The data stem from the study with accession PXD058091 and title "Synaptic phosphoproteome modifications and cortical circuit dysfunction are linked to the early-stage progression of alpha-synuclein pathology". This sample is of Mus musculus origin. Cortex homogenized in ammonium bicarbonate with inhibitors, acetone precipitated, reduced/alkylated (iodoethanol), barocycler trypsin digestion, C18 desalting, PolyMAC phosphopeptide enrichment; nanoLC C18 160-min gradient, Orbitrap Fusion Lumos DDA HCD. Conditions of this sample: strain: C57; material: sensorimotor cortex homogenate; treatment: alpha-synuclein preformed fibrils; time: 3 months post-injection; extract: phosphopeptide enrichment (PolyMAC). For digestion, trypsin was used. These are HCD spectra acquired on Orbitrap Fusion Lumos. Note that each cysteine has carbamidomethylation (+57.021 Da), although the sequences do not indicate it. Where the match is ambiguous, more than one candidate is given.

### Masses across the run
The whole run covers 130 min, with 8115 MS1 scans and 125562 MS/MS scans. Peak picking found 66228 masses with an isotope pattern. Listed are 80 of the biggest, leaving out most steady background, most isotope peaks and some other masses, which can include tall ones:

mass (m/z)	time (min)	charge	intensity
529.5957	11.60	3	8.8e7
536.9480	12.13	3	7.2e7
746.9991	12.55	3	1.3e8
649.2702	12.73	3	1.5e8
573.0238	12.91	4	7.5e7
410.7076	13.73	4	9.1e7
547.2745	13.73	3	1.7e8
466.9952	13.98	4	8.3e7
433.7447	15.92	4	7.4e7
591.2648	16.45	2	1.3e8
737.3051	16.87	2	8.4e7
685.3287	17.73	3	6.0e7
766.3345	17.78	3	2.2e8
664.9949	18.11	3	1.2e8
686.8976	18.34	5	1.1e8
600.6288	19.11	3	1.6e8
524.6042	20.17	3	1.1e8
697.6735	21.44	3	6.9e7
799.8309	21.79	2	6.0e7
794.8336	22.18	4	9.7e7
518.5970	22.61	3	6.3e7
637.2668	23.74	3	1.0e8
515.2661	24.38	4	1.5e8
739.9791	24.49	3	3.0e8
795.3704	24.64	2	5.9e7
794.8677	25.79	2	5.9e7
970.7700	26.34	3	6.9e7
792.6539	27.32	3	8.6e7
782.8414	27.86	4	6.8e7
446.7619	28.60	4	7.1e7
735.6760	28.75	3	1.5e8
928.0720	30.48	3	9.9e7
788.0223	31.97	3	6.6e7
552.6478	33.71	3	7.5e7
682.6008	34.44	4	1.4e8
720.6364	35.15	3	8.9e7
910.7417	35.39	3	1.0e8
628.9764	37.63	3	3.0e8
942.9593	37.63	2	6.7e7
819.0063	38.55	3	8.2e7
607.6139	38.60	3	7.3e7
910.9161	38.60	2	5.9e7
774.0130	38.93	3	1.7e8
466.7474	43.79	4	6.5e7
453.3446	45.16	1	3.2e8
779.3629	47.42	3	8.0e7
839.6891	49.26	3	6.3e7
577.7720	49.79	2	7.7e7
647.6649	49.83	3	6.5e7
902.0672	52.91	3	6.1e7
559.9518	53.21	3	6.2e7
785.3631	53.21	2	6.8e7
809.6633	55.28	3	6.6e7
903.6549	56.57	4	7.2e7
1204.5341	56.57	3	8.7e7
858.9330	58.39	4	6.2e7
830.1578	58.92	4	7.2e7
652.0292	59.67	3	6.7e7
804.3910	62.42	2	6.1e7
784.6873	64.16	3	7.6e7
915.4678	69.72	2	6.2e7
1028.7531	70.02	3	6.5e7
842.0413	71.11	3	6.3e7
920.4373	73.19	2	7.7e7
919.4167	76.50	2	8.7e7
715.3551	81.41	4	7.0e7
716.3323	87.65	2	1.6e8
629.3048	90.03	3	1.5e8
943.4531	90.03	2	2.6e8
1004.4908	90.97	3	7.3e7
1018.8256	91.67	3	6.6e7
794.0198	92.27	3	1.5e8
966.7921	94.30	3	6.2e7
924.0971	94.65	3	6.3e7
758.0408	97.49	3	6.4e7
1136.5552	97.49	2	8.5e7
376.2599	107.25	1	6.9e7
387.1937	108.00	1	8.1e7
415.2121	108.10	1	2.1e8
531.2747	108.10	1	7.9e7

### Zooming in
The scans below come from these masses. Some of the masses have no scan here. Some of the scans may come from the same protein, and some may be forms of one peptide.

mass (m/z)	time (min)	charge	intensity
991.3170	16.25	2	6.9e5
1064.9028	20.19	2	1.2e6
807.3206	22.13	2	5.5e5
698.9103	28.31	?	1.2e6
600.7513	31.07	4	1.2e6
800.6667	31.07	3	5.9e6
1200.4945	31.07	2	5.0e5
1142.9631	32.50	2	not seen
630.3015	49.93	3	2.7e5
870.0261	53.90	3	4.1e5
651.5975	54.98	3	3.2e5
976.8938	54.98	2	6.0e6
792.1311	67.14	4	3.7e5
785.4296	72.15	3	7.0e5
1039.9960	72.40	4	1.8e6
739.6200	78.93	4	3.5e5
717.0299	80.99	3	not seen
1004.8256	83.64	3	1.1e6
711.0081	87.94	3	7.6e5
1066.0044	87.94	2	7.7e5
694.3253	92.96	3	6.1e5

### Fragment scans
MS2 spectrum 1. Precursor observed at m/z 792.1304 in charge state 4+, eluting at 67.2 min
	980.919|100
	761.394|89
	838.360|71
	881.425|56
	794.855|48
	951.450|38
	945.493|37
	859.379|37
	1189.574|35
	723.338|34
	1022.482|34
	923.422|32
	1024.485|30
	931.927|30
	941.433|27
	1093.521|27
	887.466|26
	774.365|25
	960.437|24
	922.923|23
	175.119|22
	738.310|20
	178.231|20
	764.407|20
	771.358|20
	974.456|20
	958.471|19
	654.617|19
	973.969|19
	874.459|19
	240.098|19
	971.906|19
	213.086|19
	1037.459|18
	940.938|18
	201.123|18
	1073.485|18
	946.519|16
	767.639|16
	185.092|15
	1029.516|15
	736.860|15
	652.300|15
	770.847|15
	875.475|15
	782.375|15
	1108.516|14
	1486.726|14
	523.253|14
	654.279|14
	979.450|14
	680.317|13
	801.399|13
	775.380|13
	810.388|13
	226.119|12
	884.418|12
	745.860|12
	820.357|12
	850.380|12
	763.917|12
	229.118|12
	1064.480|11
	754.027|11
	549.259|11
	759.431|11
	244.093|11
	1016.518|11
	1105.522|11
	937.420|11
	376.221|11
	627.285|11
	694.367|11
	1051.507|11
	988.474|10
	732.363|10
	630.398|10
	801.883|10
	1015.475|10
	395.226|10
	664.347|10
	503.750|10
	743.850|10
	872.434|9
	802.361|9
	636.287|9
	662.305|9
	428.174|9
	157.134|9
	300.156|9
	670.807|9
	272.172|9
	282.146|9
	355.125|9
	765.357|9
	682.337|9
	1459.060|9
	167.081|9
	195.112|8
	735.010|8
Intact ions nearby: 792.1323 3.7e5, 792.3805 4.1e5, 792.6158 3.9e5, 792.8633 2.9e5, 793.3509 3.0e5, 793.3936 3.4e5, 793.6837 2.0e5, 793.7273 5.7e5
Peak assignments: {"980.92": "b17-H2O++", "761.39": "y7+", "941.43": "b17-H3PO4++ isotope", "960.44": "b8+", "175.12": "y1+", "940.94": "b17-H3PO4++", "185.09": "b2+", "770.85": "b14-H3PO4++", "745.86": "y26++++", "763.92": "y14++", "549.26": "b9++", "627.29": "b11-H2O++", "664.35": "y6+", "636.29": "b11++", "272.17": "y2+", "167.08": "b2-H2O+"}
Top candidate: SPRPQSFCHSSSIS[Phospho]PQDKLALPGFSTPR via the M+1 peak 70%; SPRPQSFCHSSS[Phospho]ISPQDKLALPGFSTPR via the M+1 peak 10%
The doubt is over which residue is modified.

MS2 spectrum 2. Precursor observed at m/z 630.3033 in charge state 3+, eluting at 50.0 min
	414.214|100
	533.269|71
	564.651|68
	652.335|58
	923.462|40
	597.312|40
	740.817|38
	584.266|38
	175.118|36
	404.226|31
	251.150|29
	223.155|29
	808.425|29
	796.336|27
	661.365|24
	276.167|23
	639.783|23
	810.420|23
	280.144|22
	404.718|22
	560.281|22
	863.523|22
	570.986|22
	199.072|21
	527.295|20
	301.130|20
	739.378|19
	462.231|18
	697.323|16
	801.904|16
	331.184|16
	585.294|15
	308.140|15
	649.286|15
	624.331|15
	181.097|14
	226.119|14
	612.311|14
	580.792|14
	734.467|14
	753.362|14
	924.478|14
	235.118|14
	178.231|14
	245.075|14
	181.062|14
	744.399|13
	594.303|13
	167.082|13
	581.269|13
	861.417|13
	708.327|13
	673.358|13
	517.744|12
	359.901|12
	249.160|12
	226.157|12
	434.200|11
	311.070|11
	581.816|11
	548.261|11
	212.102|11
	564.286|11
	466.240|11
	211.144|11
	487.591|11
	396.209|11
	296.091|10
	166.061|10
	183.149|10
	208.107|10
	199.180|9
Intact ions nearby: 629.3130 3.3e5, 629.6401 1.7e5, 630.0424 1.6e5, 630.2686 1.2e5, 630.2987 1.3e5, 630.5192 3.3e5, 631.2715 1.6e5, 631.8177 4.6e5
Peak assignments: {"923.46": "y8+", "175.12": "y1+", "808.43": "y7+", "661.37": "y6+", "276.17": "y2+", "404.72": "y7++", "462.23": "y8++", "331.18": "y6++", "396.21": "y7-NH3++"}
Top candidate: [Acetyl]-EEGMNILHDFGIQSTR 90%

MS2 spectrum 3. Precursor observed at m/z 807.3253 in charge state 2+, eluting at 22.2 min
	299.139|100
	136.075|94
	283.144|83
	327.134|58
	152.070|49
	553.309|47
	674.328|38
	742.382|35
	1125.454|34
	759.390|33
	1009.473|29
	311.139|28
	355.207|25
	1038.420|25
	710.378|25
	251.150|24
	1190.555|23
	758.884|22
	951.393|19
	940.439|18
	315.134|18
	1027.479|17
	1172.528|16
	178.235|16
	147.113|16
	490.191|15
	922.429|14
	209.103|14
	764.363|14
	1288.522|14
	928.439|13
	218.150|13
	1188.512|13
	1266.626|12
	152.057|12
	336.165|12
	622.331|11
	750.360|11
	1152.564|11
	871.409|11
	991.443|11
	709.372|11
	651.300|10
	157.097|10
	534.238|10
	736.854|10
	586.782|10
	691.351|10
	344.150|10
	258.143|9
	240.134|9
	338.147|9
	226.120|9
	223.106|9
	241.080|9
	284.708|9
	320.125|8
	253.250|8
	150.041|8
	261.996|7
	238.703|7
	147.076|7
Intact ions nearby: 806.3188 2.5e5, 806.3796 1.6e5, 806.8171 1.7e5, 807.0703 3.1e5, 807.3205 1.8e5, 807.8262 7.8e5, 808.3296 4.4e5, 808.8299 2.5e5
Peak assignments: no ion series assigned
Top candidate: unidentified

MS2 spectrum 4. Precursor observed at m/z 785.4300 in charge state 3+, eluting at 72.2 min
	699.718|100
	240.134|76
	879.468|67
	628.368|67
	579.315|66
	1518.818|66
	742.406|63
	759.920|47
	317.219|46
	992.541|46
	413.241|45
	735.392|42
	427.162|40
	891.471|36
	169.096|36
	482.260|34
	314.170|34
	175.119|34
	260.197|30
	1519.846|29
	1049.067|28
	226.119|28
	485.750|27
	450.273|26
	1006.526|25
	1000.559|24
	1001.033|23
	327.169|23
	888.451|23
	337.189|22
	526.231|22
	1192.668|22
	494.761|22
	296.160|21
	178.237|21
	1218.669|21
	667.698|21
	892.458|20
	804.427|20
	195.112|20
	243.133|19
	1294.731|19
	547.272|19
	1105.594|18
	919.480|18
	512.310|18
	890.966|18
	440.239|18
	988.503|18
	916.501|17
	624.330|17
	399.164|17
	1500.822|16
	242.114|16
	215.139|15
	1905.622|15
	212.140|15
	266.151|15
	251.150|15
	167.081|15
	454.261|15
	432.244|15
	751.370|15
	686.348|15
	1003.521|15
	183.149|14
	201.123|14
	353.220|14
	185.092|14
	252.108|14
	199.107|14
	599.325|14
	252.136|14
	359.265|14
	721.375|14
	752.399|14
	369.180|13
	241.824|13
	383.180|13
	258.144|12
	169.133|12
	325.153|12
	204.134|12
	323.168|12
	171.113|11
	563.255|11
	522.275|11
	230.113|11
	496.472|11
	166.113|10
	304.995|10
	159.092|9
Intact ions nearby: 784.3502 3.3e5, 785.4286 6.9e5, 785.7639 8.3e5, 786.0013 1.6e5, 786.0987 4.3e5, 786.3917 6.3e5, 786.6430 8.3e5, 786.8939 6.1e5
Peak assignments: {"699.72": "y20+++", "240.13": "b3-H2O+", "879.47": "y8+", "628.37": "y6+", "579.32": "int(PPAALE)", "1518.82": "y14+", "742.41": "y7+", "759.92": "y14++", "317.22": "y3+", "992.54": "y9+", "482.26": "int(PAALE)", "314.17": "int(ALE)", "260.20": "y2+", "1049.07": "y20++", "450.27": "int(PPAAL)", "1000.56": "y19++", "337.19": "b4-H2O+", "1192.67": "y11+", "296.16": "int(ALE-H2O)", "1105.59": "y21++", "440.24": "y8++", "916.50": "y17++", "1500.82": "y14-H2O+", "266.15": "int(PPA)", "432.24": "y4+", "353.22": "int(PAAL)", "369.18": "int(PVDG)", "258.14": "b3+"}
Top candidate: GSLPPAALEPQTTVIHNPVDGIK 99%

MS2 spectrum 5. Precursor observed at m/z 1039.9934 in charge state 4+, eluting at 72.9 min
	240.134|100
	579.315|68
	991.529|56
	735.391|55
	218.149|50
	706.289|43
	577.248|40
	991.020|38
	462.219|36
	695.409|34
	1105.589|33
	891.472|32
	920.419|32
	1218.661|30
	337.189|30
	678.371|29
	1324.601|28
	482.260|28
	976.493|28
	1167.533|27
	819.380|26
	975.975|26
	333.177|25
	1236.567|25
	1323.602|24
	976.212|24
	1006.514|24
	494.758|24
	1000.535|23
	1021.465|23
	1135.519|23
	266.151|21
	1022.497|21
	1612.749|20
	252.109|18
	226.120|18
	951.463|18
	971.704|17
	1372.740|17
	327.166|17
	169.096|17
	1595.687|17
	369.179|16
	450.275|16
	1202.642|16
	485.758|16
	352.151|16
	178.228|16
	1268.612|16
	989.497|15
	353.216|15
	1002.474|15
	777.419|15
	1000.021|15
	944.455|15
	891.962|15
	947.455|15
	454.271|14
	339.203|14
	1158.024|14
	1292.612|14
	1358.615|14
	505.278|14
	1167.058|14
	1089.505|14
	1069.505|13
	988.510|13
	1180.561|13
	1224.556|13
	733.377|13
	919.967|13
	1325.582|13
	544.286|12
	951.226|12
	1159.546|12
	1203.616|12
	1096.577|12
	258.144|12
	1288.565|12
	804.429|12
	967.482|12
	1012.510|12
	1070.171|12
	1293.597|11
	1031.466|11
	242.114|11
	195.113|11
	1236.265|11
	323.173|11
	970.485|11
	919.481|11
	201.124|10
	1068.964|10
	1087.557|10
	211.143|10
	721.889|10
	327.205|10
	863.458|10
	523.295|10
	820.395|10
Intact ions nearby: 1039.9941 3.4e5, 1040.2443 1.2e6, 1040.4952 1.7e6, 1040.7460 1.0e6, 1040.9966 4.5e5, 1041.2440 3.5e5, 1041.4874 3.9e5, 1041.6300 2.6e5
Peak assignments: {"240.13": "b3-H2O+", "579.32": "int(PPAALE)", "218.15": "y2+", "706.29": "y6+", "577.25": "y5+", "462.22": "y4+", "920.42": "y8+", "337.19": "b4-H2O+", "1324.60": "y12+ isotope", "482.26": "int(PAALE)", "819.38": "y7+", "333.18": "y3+", "1236.57": "y11+", "1323.60": "y12+", "1021.47": "y9+", "1135.52": "y10+", "266.15": "int(PPA)", "1612.75": "y29++", "327.17": "int(PQT)", "369.18": "int(PVDG)", "450.28": "int(PPAAL)", "353.22": "int(PAAL)", "505.28": "b6-H2O+", "258.14": "b3+", "201.12": "y2-NH3+", "1068.96": "y20-H3PO4++", "523.30": "b6+"}
Top candidate: GSLPPAALEPQTTVIHNPVDGIKES[Phospho]SDSTNTTIEDEDAK 35%; GSLPPAALEPQTTVIHNPVDGIKESS[Phospho]DSTNTTIEDEDAK 20%; GSLPPAALEPQTT[Phospho]VIHNPVDGIKESSDSTNTTIEDEDAK 10%; GSLPPAALEPQT[Phospho]TVIHNPVDGIKESSDSTNTTIEDEDAK 10%
The doubt is over which residue is modified.

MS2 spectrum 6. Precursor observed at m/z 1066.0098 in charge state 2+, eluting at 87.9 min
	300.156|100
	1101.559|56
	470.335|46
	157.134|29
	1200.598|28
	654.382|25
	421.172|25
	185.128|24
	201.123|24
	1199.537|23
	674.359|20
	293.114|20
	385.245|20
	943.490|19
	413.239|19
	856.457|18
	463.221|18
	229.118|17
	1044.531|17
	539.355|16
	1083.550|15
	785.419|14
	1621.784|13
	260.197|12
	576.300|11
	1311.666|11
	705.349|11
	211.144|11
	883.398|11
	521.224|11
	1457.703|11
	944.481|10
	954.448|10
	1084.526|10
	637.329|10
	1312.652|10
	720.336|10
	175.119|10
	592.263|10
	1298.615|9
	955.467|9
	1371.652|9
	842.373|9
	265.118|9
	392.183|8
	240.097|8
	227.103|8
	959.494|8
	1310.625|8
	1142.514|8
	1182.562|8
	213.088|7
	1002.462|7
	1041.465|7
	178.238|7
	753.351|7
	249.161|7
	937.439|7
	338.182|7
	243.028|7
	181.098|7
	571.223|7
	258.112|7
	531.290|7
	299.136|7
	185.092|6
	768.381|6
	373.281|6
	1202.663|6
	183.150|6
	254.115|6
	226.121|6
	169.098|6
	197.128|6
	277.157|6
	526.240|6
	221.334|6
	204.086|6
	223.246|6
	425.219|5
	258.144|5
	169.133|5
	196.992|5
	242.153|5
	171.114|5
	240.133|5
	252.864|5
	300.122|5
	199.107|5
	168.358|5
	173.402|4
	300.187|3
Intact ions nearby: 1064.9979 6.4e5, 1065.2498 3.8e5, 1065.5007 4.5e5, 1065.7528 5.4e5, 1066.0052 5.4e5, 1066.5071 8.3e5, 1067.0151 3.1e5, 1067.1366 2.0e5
Peak assignments: {"300.16": "b3+", "1101.56": "y11-H3PO4+", "470.34": "y4+", "157.13": "a2+", "654.38": "y6-H3PO4+", "421.17": "int(YEQ)", "185.13": "b2+", "201.12": "int(ID-CO)", "1199.54": "y11+", "293.11": "int(YE)", "385.25": "a4+", "943.49": "y9-H3PO4+", "413.24": "b4+", "856.46": "y8-H3PO4+", "229.12": "int(ID)", "1044.53": "y10-H3PO4+", "539.36": "y5-H3PO4+", "785.42": "y7-H3PO4+", "260.20": "y2+", "576.30": "b5+", "705.35": "b6+", "211.14": "int(PL)", "883.40": "y7+", "521.22": "int(DIYE)", "954.45": "y8+", "637.33": "y5+", "1298.62": "y12+", "265.12": "int(YE-CO)", "392.18": "int(DIY)", "1142.51": "y10+", "1041.47": "y9+", "249.16": "int(IY-CO)", "373.28": "y3+", "183.15": "int(PL-CO)", "277.16": "int(IY)", "258.14": "int(VGT)", "240.13": "int(VGT-H2O)"}
Top candidate: AIDIYEQVGTSAMDS[Phospho]PLLK 99%

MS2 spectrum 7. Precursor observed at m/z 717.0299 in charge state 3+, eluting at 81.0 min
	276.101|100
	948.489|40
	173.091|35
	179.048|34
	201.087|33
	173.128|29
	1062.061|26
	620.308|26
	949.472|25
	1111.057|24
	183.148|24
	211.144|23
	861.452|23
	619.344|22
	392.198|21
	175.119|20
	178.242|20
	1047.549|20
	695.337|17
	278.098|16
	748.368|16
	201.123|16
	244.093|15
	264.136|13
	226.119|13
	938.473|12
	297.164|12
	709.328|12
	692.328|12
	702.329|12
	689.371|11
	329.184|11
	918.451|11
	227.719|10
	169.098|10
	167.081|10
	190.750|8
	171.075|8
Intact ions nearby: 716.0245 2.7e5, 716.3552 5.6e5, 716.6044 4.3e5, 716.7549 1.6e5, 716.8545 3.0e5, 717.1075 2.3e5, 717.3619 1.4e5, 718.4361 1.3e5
Peak assignments: {"948.49": "y8+", "173.13": "a2+", "620.31": "y5+", "861.45": "y7+", "392.20": "y3+", "1047.55": "y9+", "748.37": "y6+", "201.12": "b2+", "329.18": "b3+"}
Top candidate: VTQLDSTVEEVSLQDINMK 90%

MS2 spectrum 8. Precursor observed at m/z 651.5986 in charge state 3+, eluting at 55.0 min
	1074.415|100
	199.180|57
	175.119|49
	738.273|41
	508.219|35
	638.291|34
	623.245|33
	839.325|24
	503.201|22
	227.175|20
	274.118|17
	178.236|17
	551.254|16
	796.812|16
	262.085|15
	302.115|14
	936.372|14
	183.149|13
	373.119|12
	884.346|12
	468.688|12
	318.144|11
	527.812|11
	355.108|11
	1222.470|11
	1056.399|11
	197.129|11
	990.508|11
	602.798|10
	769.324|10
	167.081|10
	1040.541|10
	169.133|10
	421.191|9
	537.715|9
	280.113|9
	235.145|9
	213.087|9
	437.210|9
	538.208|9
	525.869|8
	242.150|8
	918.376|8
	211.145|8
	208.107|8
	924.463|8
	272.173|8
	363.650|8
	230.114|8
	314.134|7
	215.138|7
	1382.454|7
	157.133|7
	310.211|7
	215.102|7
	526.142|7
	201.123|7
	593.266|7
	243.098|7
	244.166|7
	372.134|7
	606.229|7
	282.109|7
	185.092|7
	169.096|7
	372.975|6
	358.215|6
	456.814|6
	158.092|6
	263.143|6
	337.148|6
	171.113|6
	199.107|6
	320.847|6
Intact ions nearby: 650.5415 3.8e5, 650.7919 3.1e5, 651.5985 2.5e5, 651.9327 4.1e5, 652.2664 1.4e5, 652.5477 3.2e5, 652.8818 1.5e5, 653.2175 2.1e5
Peak assignments: {"199.18": "a2+", "175.12": "y1+", "738.27": "y6+", "508.22": "y4+", "623.25": "y5+", "839.33": "y7+", "503.20": "y9-H3PO4++", "227.18": "b2+", "936.37": "y8+", "468.69": "y8++", "421.19": "y3+", "314.13": "int(PTD)", "158.09": "y1-NH3+"}
Top candidate: LLQTCFSS[Phospho]PTDDSMDR 95%

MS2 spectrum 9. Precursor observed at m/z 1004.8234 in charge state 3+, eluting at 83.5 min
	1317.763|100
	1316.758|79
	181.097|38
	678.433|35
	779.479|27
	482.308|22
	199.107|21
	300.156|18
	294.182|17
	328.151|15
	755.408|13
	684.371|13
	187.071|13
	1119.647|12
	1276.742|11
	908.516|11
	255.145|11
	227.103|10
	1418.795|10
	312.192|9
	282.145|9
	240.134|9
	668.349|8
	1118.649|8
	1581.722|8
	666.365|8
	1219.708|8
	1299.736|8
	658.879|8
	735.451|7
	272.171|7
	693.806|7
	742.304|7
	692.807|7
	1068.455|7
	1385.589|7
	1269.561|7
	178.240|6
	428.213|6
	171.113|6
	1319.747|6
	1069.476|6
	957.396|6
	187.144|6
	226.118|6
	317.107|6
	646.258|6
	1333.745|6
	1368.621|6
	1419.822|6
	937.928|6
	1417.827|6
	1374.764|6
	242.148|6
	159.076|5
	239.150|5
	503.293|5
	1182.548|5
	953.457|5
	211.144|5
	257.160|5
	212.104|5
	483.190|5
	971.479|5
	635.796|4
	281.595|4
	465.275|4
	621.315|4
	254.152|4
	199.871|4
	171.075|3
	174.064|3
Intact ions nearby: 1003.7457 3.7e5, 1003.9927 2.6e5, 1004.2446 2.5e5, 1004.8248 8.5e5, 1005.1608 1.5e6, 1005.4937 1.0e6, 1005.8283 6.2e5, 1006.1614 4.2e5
Peak assignments: {"1317.76": "y12+ isotope", "1316.76": "y12+", "181.10": "int(TP-H2O)", "678.43": "y6+", "779.48": "y7+", "482.31": "y4+", "199.11": "int(TP)", "300.16": "b3+", "294.18": "int(PVP)", "328.15": "int(PET)", "755.41": "b7+", "684.37": "b6+", "187.07": "b2+", "908.52": "y8+", "255.15": "y2-NH3+", "227.10": "int(PE)", "312.19": "int(LTP)", "282.15": "b3-H2O+", "1118.65": "y10+", "666.37": "b6-H2O+", "1219.71": "y11+", "1299.74": "y12-NH3+", "658.88": "y12++", "272.17": "y2+", "692.81": "b13-H3PO4++", "1269.56": "b12-H3PO4+", "428.21": "b4+", "171.11": "int(TP-CO)", "1069.48": "b10-NH3+", "1417.83": "y13+", "242.15": "int(IQ)", "159.08": "a2+", "503.29": "y9++", "953.46": "b9-H2O+", "211.14": "int(LP)", "257.16": "int(QK)", "971.48": "b9+", "465.28": "y4-NH3+"}
Top candidate: DAIQKQASEDS[Phospho]NDLTPTLPETPVPLPR 85%; DAIQKQASEDSNDLT[Phospho]PTLPETPVPLPR 5%; DAIQKQAS[Phospho]EDSNDLTPTLPETPVPLPR 5%
The doubt is over which residue is modified.

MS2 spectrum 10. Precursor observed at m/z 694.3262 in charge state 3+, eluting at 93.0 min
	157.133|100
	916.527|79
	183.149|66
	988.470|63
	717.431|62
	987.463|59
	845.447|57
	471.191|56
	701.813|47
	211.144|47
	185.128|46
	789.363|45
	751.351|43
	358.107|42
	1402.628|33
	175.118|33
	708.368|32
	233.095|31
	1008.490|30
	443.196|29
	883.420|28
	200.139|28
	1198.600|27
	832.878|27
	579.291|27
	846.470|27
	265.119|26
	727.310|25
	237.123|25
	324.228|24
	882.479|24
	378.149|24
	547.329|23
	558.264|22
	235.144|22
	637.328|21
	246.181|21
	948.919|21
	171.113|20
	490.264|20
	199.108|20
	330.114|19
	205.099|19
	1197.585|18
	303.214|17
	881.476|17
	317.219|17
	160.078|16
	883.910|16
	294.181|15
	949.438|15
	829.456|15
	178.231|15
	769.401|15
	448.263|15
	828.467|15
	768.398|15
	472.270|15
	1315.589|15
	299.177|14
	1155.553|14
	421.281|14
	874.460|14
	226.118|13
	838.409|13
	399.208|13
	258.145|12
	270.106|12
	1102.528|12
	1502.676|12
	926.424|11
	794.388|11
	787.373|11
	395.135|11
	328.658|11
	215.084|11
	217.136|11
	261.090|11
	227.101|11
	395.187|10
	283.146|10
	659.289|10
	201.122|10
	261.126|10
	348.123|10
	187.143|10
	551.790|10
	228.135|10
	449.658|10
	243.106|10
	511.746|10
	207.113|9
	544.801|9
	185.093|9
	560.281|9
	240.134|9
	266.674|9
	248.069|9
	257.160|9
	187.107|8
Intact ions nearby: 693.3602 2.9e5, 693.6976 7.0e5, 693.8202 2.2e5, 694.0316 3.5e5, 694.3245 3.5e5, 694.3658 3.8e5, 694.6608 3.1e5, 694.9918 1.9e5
Peak assignments: {"157.13": "a2+", "701.81": "y12++", "185.13": "b2+", "751.35": "y13++", "1402.63": "y12+", "708.37": "y7+", "1008.49": "y9+", "883.42": "y15++", "832.88": "y14++", "237.12": "y5-NH3++", "637.33": "y6+", "948.92": "y16++", "490.26": "y5+", "1315.59": "y11+", "1155.55": "y10+", "399.21": "b4-H2O+", "258.15": "y2-NH3+", "926.42": "b8+", "257.16": "y2-H2O+"}
Top candidate: AIMTYVSCFYHAFSGAQK 99%
Likely interfering peptide: MESPIPILPLPTPDAETEK, 3+, precursor 693.36. Ions: b2+ 261.09, b3+ 348.12, b7+ 768.40, y7+ 789.36, b8+ 881.48, y9+ 987.46

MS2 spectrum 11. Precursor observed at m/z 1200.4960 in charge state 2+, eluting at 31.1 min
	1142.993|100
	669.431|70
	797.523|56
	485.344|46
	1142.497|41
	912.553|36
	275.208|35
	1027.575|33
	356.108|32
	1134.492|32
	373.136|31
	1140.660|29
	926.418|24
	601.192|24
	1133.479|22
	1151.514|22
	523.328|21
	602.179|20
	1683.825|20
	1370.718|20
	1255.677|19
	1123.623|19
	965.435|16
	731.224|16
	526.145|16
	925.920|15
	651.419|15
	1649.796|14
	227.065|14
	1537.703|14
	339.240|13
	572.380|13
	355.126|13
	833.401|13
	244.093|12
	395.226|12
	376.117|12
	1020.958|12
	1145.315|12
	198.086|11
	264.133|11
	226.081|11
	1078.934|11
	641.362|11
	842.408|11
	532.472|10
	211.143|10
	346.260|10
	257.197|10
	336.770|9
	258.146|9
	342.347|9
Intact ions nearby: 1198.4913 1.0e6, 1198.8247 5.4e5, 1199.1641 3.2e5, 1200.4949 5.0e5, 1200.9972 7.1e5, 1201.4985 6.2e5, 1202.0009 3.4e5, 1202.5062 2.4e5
Peak assignments: {"669.43": "y6+", "797.52": "y7+", "485.34": "y4+", "912.55": "y8+", "275.21": "y2+", "1027.58": "y9+", "356.11": "b3-NH3+", "373.14": "b3+", "1140.66": "y10+", "601.19": "b5-H2O+", "1151.51": "precursor-H3PO4++", "523.33": "int(PSPIK)", "602.18": "b5-NH3+", "1683.83": "y15-H3PO4+", "1370.72": "y12+", "1255.68": "y11+", "1123.62": "y10-NH3+", "965.44": "y17-H3PO4++", "731.22": "b6-NH3+", "651.42": "y6-H2O+", "227.07": "b2-NH3+", "339.24": "int(PIK)", "572.38": "y5+", "355.13": "b3-H2O+", "244.09": "b2+", "395.23": "int(PSPI)", "376.12": "int(DEM)", "226.08": "b2-H2O+", "842.41": "y15-H3PO4++", "211.14": "int(PI)", "257.20": "y2-H2O+"}
Top candidate: QDEMDES[Phospho]DDDLDDKPSPIKK 99%

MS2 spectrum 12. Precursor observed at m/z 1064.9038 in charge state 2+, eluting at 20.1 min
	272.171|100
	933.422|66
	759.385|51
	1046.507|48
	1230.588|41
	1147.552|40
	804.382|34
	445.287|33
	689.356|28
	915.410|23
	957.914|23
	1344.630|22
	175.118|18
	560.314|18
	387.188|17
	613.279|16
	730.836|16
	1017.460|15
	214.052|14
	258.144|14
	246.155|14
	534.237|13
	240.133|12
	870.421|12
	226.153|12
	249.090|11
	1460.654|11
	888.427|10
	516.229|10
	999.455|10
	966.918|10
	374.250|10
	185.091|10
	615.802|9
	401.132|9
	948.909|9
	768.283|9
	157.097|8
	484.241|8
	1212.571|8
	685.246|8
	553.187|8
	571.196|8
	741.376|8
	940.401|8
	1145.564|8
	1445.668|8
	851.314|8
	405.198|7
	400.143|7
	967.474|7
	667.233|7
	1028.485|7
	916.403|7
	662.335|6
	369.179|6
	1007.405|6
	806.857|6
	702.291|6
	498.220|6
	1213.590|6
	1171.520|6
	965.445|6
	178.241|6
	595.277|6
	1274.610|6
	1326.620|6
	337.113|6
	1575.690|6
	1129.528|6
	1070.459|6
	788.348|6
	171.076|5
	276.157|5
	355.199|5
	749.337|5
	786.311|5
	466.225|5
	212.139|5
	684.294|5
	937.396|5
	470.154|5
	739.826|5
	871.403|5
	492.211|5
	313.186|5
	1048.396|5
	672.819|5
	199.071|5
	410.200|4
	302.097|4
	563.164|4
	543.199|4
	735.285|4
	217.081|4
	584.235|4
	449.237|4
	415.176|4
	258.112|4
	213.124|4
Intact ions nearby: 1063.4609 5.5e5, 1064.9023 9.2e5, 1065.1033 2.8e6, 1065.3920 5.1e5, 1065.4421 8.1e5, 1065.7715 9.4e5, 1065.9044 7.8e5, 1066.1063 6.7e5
Peak assignments: {"933.42": "y8+", "1046.51": "y9+", "1230.59": "y11-H3PO4+", "1147.55": "y10+", "804.38": "y7+", "445.29": "y4+", "689.36": "y6+", "915.41": "y8-H2O+", "1344.63": "y12-H3PO4+", "175.12": "y1+", "560.31": "y5+", "246.16": "y2+", "374.25": "y3+", "615.80": "y11-H3PO4++", "401.13": "b4-H2O+", "1445.67": "y13-H3PO4+", "916.40": "y8-NH3+", "672.82": "y12-H3PO4++", "199.07": "b2-H2O+", "217.08": "b2+"}
Top candidate: ESSDS[Phospho]TNT[Phospho]TIEDEDAKAR 55%; ESS[Phospho]DSTNT[Phospho]TIEDEDAKAR 25%; ES[Phospho]SDSTNT[Phospho]TIEDEDAKAR 5%
The doubt is over which residue is modified.

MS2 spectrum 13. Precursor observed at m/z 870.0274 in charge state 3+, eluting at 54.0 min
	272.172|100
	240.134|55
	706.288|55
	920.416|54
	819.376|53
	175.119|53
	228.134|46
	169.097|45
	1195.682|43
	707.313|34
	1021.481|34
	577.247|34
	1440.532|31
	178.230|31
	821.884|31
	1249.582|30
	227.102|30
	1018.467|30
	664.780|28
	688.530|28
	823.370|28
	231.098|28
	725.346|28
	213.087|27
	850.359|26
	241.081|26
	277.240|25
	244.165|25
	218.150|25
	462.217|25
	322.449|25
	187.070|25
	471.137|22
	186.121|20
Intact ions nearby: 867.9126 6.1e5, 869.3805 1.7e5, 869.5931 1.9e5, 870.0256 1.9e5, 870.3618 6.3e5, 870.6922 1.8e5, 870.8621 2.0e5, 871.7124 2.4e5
Peak assignments: {"240.13": "b3-H3PO4+", "706.29": "y6+", "920.42": "y8+", "819.38": "y7+", "1021.48": "y9+", "577.25": "y5+", "218.15": "y2+", "462.22": "y4+"}
Top candidate: GS[Phospho]LPPAALESSDS[Phospho]TNTTIEDEDAK 15%; GS[Phospho]LPPAALES[Phospho]SDSTNTTIEDEDAK 10%; GSLPPAALES[Phospho]SDS[Phospho]TNTTIEDEDAK 10%; GSLPPAALESS[Phospho]DS[Phospho]TNTTIEDEDAK 10%
The doubt is over which residue is modified.

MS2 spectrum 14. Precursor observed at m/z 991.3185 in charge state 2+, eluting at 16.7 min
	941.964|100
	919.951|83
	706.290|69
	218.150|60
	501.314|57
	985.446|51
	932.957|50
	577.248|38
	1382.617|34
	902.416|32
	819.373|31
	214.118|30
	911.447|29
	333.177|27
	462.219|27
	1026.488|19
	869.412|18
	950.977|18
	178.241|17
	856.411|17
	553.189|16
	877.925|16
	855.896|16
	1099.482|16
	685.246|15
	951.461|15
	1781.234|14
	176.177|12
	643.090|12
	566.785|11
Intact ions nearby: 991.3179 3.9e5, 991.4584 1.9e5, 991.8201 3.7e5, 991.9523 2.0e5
Peak assignments: {"706.29": "y6+", "218.15": "y2+", "577.25": "y5+", "902.42": "y8-H3PO4+", "819.37": "y7+", "333.18": "y3+", "462.22": "y4+"}
Top candidate: ESS[Phospho]DS[Phospho]TNTT[Phospho]IEDEDAK 10%; ES[Phospho]SDS[Phospho]TNTT[Phospho]IEDEDAK 10%; ES[Phospho]S[Phospho]DSTNTT[Phospho]IEDEDAK 5%; ESSDS[Phospho]T[Phospho]NTT[Phospho]IEDEDAK 5%
The doubt is over which residue is modified.

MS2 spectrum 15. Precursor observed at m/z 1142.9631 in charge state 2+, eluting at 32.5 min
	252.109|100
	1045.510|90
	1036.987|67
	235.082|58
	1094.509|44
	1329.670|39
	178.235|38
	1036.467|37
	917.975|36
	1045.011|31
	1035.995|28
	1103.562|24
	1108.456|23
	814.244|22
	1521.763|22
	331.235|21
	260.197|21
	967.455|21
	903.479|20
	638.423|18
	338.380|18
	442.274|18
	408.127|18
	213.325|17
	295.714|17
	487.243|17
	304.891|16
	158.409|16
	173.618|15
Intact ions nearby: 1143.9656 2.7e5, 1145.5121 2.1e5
Peak assignments: {"252.11": "b2+", "235.08": "b2-NH3+", "1329.67": "y15+", "1103.56": "y13+", "331.24": "y3+", "260.20": "y2+", "903.48": "y11+"}
Top candidate: NHPGS[Phospho]DTS[Phospho]PEAEASSGGGGVALK 55%; NHPGSDT[Phospho]S[Phospho]PEAEASSGGGGVALK 25%; NHPGS[Phospho]DT[Phospho]SPEAEASSGGGGVALK 10%
The doubt is over which residue is modified.

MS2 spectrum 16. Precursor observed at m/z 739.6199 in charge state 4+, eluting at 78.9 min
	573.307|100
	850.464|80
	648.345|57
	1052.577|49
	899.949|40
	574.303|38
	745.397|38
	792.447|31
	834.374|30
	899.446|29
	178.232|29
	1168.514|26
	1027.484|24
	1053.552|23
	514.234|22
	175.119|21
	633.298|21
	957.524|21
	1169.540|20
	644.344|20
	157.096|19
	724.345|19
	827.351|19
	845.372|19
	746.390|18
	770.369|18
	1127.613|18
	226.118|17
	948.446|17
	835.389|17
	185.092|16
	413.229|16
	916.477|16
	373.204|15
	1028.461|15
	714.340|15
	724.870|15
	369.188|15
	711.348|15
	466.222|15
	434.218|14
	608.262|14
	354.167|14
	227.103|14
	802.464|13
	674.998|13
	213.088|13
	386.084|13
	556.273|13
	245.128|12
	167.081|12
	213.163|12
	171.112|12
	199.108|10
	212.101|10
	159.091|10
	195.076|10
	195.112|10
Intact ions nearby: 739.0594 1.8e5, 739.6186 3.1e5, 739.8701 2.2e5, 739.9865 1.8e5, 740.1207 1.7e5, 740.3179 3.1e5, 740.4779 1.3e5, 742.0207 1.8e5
Peak assignments: {"573.31": "y5+", "850.46": "y16-H3PO4++", "1052.58": "y10+", "899.95": "y16++ isotope", "745.40": "y7+", "899.45": "y16++", "1027.48": "b10-H2O+", "957.52": "y18-H3PO4++", "644.34": "y6+", "827.35": "b8-H2O+", "845.37": "b8+", "373.20": "y7++", "1028.46": "b10-NH3+", "369.19": "int(PDR)", "354.17": "b3-NH3+", "556.27": "b5+"}
Top candidate: QELANSSDVTLPDRPLS[Phospho]PPLTAPPTMK 90%

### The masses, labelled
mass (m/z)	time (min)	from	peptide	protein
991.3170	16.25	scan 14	ESS[Phospho]DS[Phospho]TNTT[Phospho]IEDEDAK (only a guess)	Camk2b, if the peptide is right
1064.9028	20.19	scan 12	ESSDS[Phospho]TNT[Phospho]TIEDEDAKAR (site uncertain)	Camk2b
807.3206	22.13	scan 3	unlabelled	-
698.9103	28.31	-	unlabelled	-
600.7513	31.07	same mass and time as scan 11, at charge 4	QDEMDES[Phospho]DDDLDDKPSPIKK	Asap1
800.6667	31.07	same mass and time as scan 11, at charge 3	QDEMDES[Phospho]DDDLDDKPSPIKK	Asap1
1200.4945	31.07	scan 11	QDEMDES[Phospho]DDDLDDKPSPIKK	Asap1
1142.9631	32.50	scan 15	NHPGS[Phospho]DTS[Phospho]PEAEASSGGGGVALK (site uncertain)	Slc7a8
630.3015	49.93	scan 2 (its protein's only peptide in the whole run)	[Acetyl]-EEGMNILHDFGIQSTR	G6pc1 (rests on one peptide)
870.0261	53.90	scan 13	GS[Phospho]LPPAALESSDS[Phospho]TNTTIEDEDAK (only a guess)	a variant or close relative of Camk2b, if the peptide is right
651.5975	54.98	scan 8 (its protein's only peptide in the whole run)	LLQTCFSS[Phospho]PTDDSMDR	Hspbp1 (rests on one peptide)
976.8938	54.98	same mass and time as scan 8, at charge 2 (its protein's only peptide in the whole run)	LLQTCFSS[Phospho]PTDDSMDR	Hspbp1 (rests on one peptide)
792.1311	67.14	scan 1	SPRPQSFCHSSSIS[Phospho]PQDKLALPGFSTPR via the M+1 peak (uncertain)	Asap1, if the peptide is right
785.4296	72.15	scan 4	GSLPPAALEPQTTVIHNPVDGIK	Camk2b
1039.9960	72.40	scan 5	GSLPPAALEPQTTVIHNPVDGIKES[Phospho]SDSTNTTIEDEDAK (only a guess)	Camk2b, if the peptide is right
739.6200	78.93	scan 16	QELANSSDVTLPDRPLS[Phospho]PPLTAPPTMK	Rap1gap2
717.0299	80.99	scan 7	VTQLDSTVEEVSLQDINMK	Wasf3
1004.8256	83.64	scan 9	DAIQKQASEDS[Phospho]NDLTPTLPETPVPLPR (site uncertain)	Asap1
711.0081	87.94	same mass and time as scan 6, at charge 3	AIDIYEQVGTSAMDS[Phospho]PLLK	Napa
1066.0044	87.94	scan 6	AIDIYEQVGTSAMDS[Phospho]PLLK	Napa
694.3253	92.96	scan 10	AIMTYVSCFYHAFSGAQK	a variant or close relative of Actn1

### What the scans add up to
- Scans 4 and 12: 2 peptides of Calcium/calmodulin-dependent protein kinase type II subunit beta (Camk2b, P28652). These scans cover residues 370-410 of its 542 residues. Scans 5, 13 and 14 may belong here too.
- Scans 9 and 11: 2 peptides of Arf-GAP with SH3 domain, ANK repeat and PH domain-containing protein 1 (Asap1, Q9QWY8). These scans cover residues 726-745 and 1052-1078 of its 1147 residues. Scan 1 may belong here too.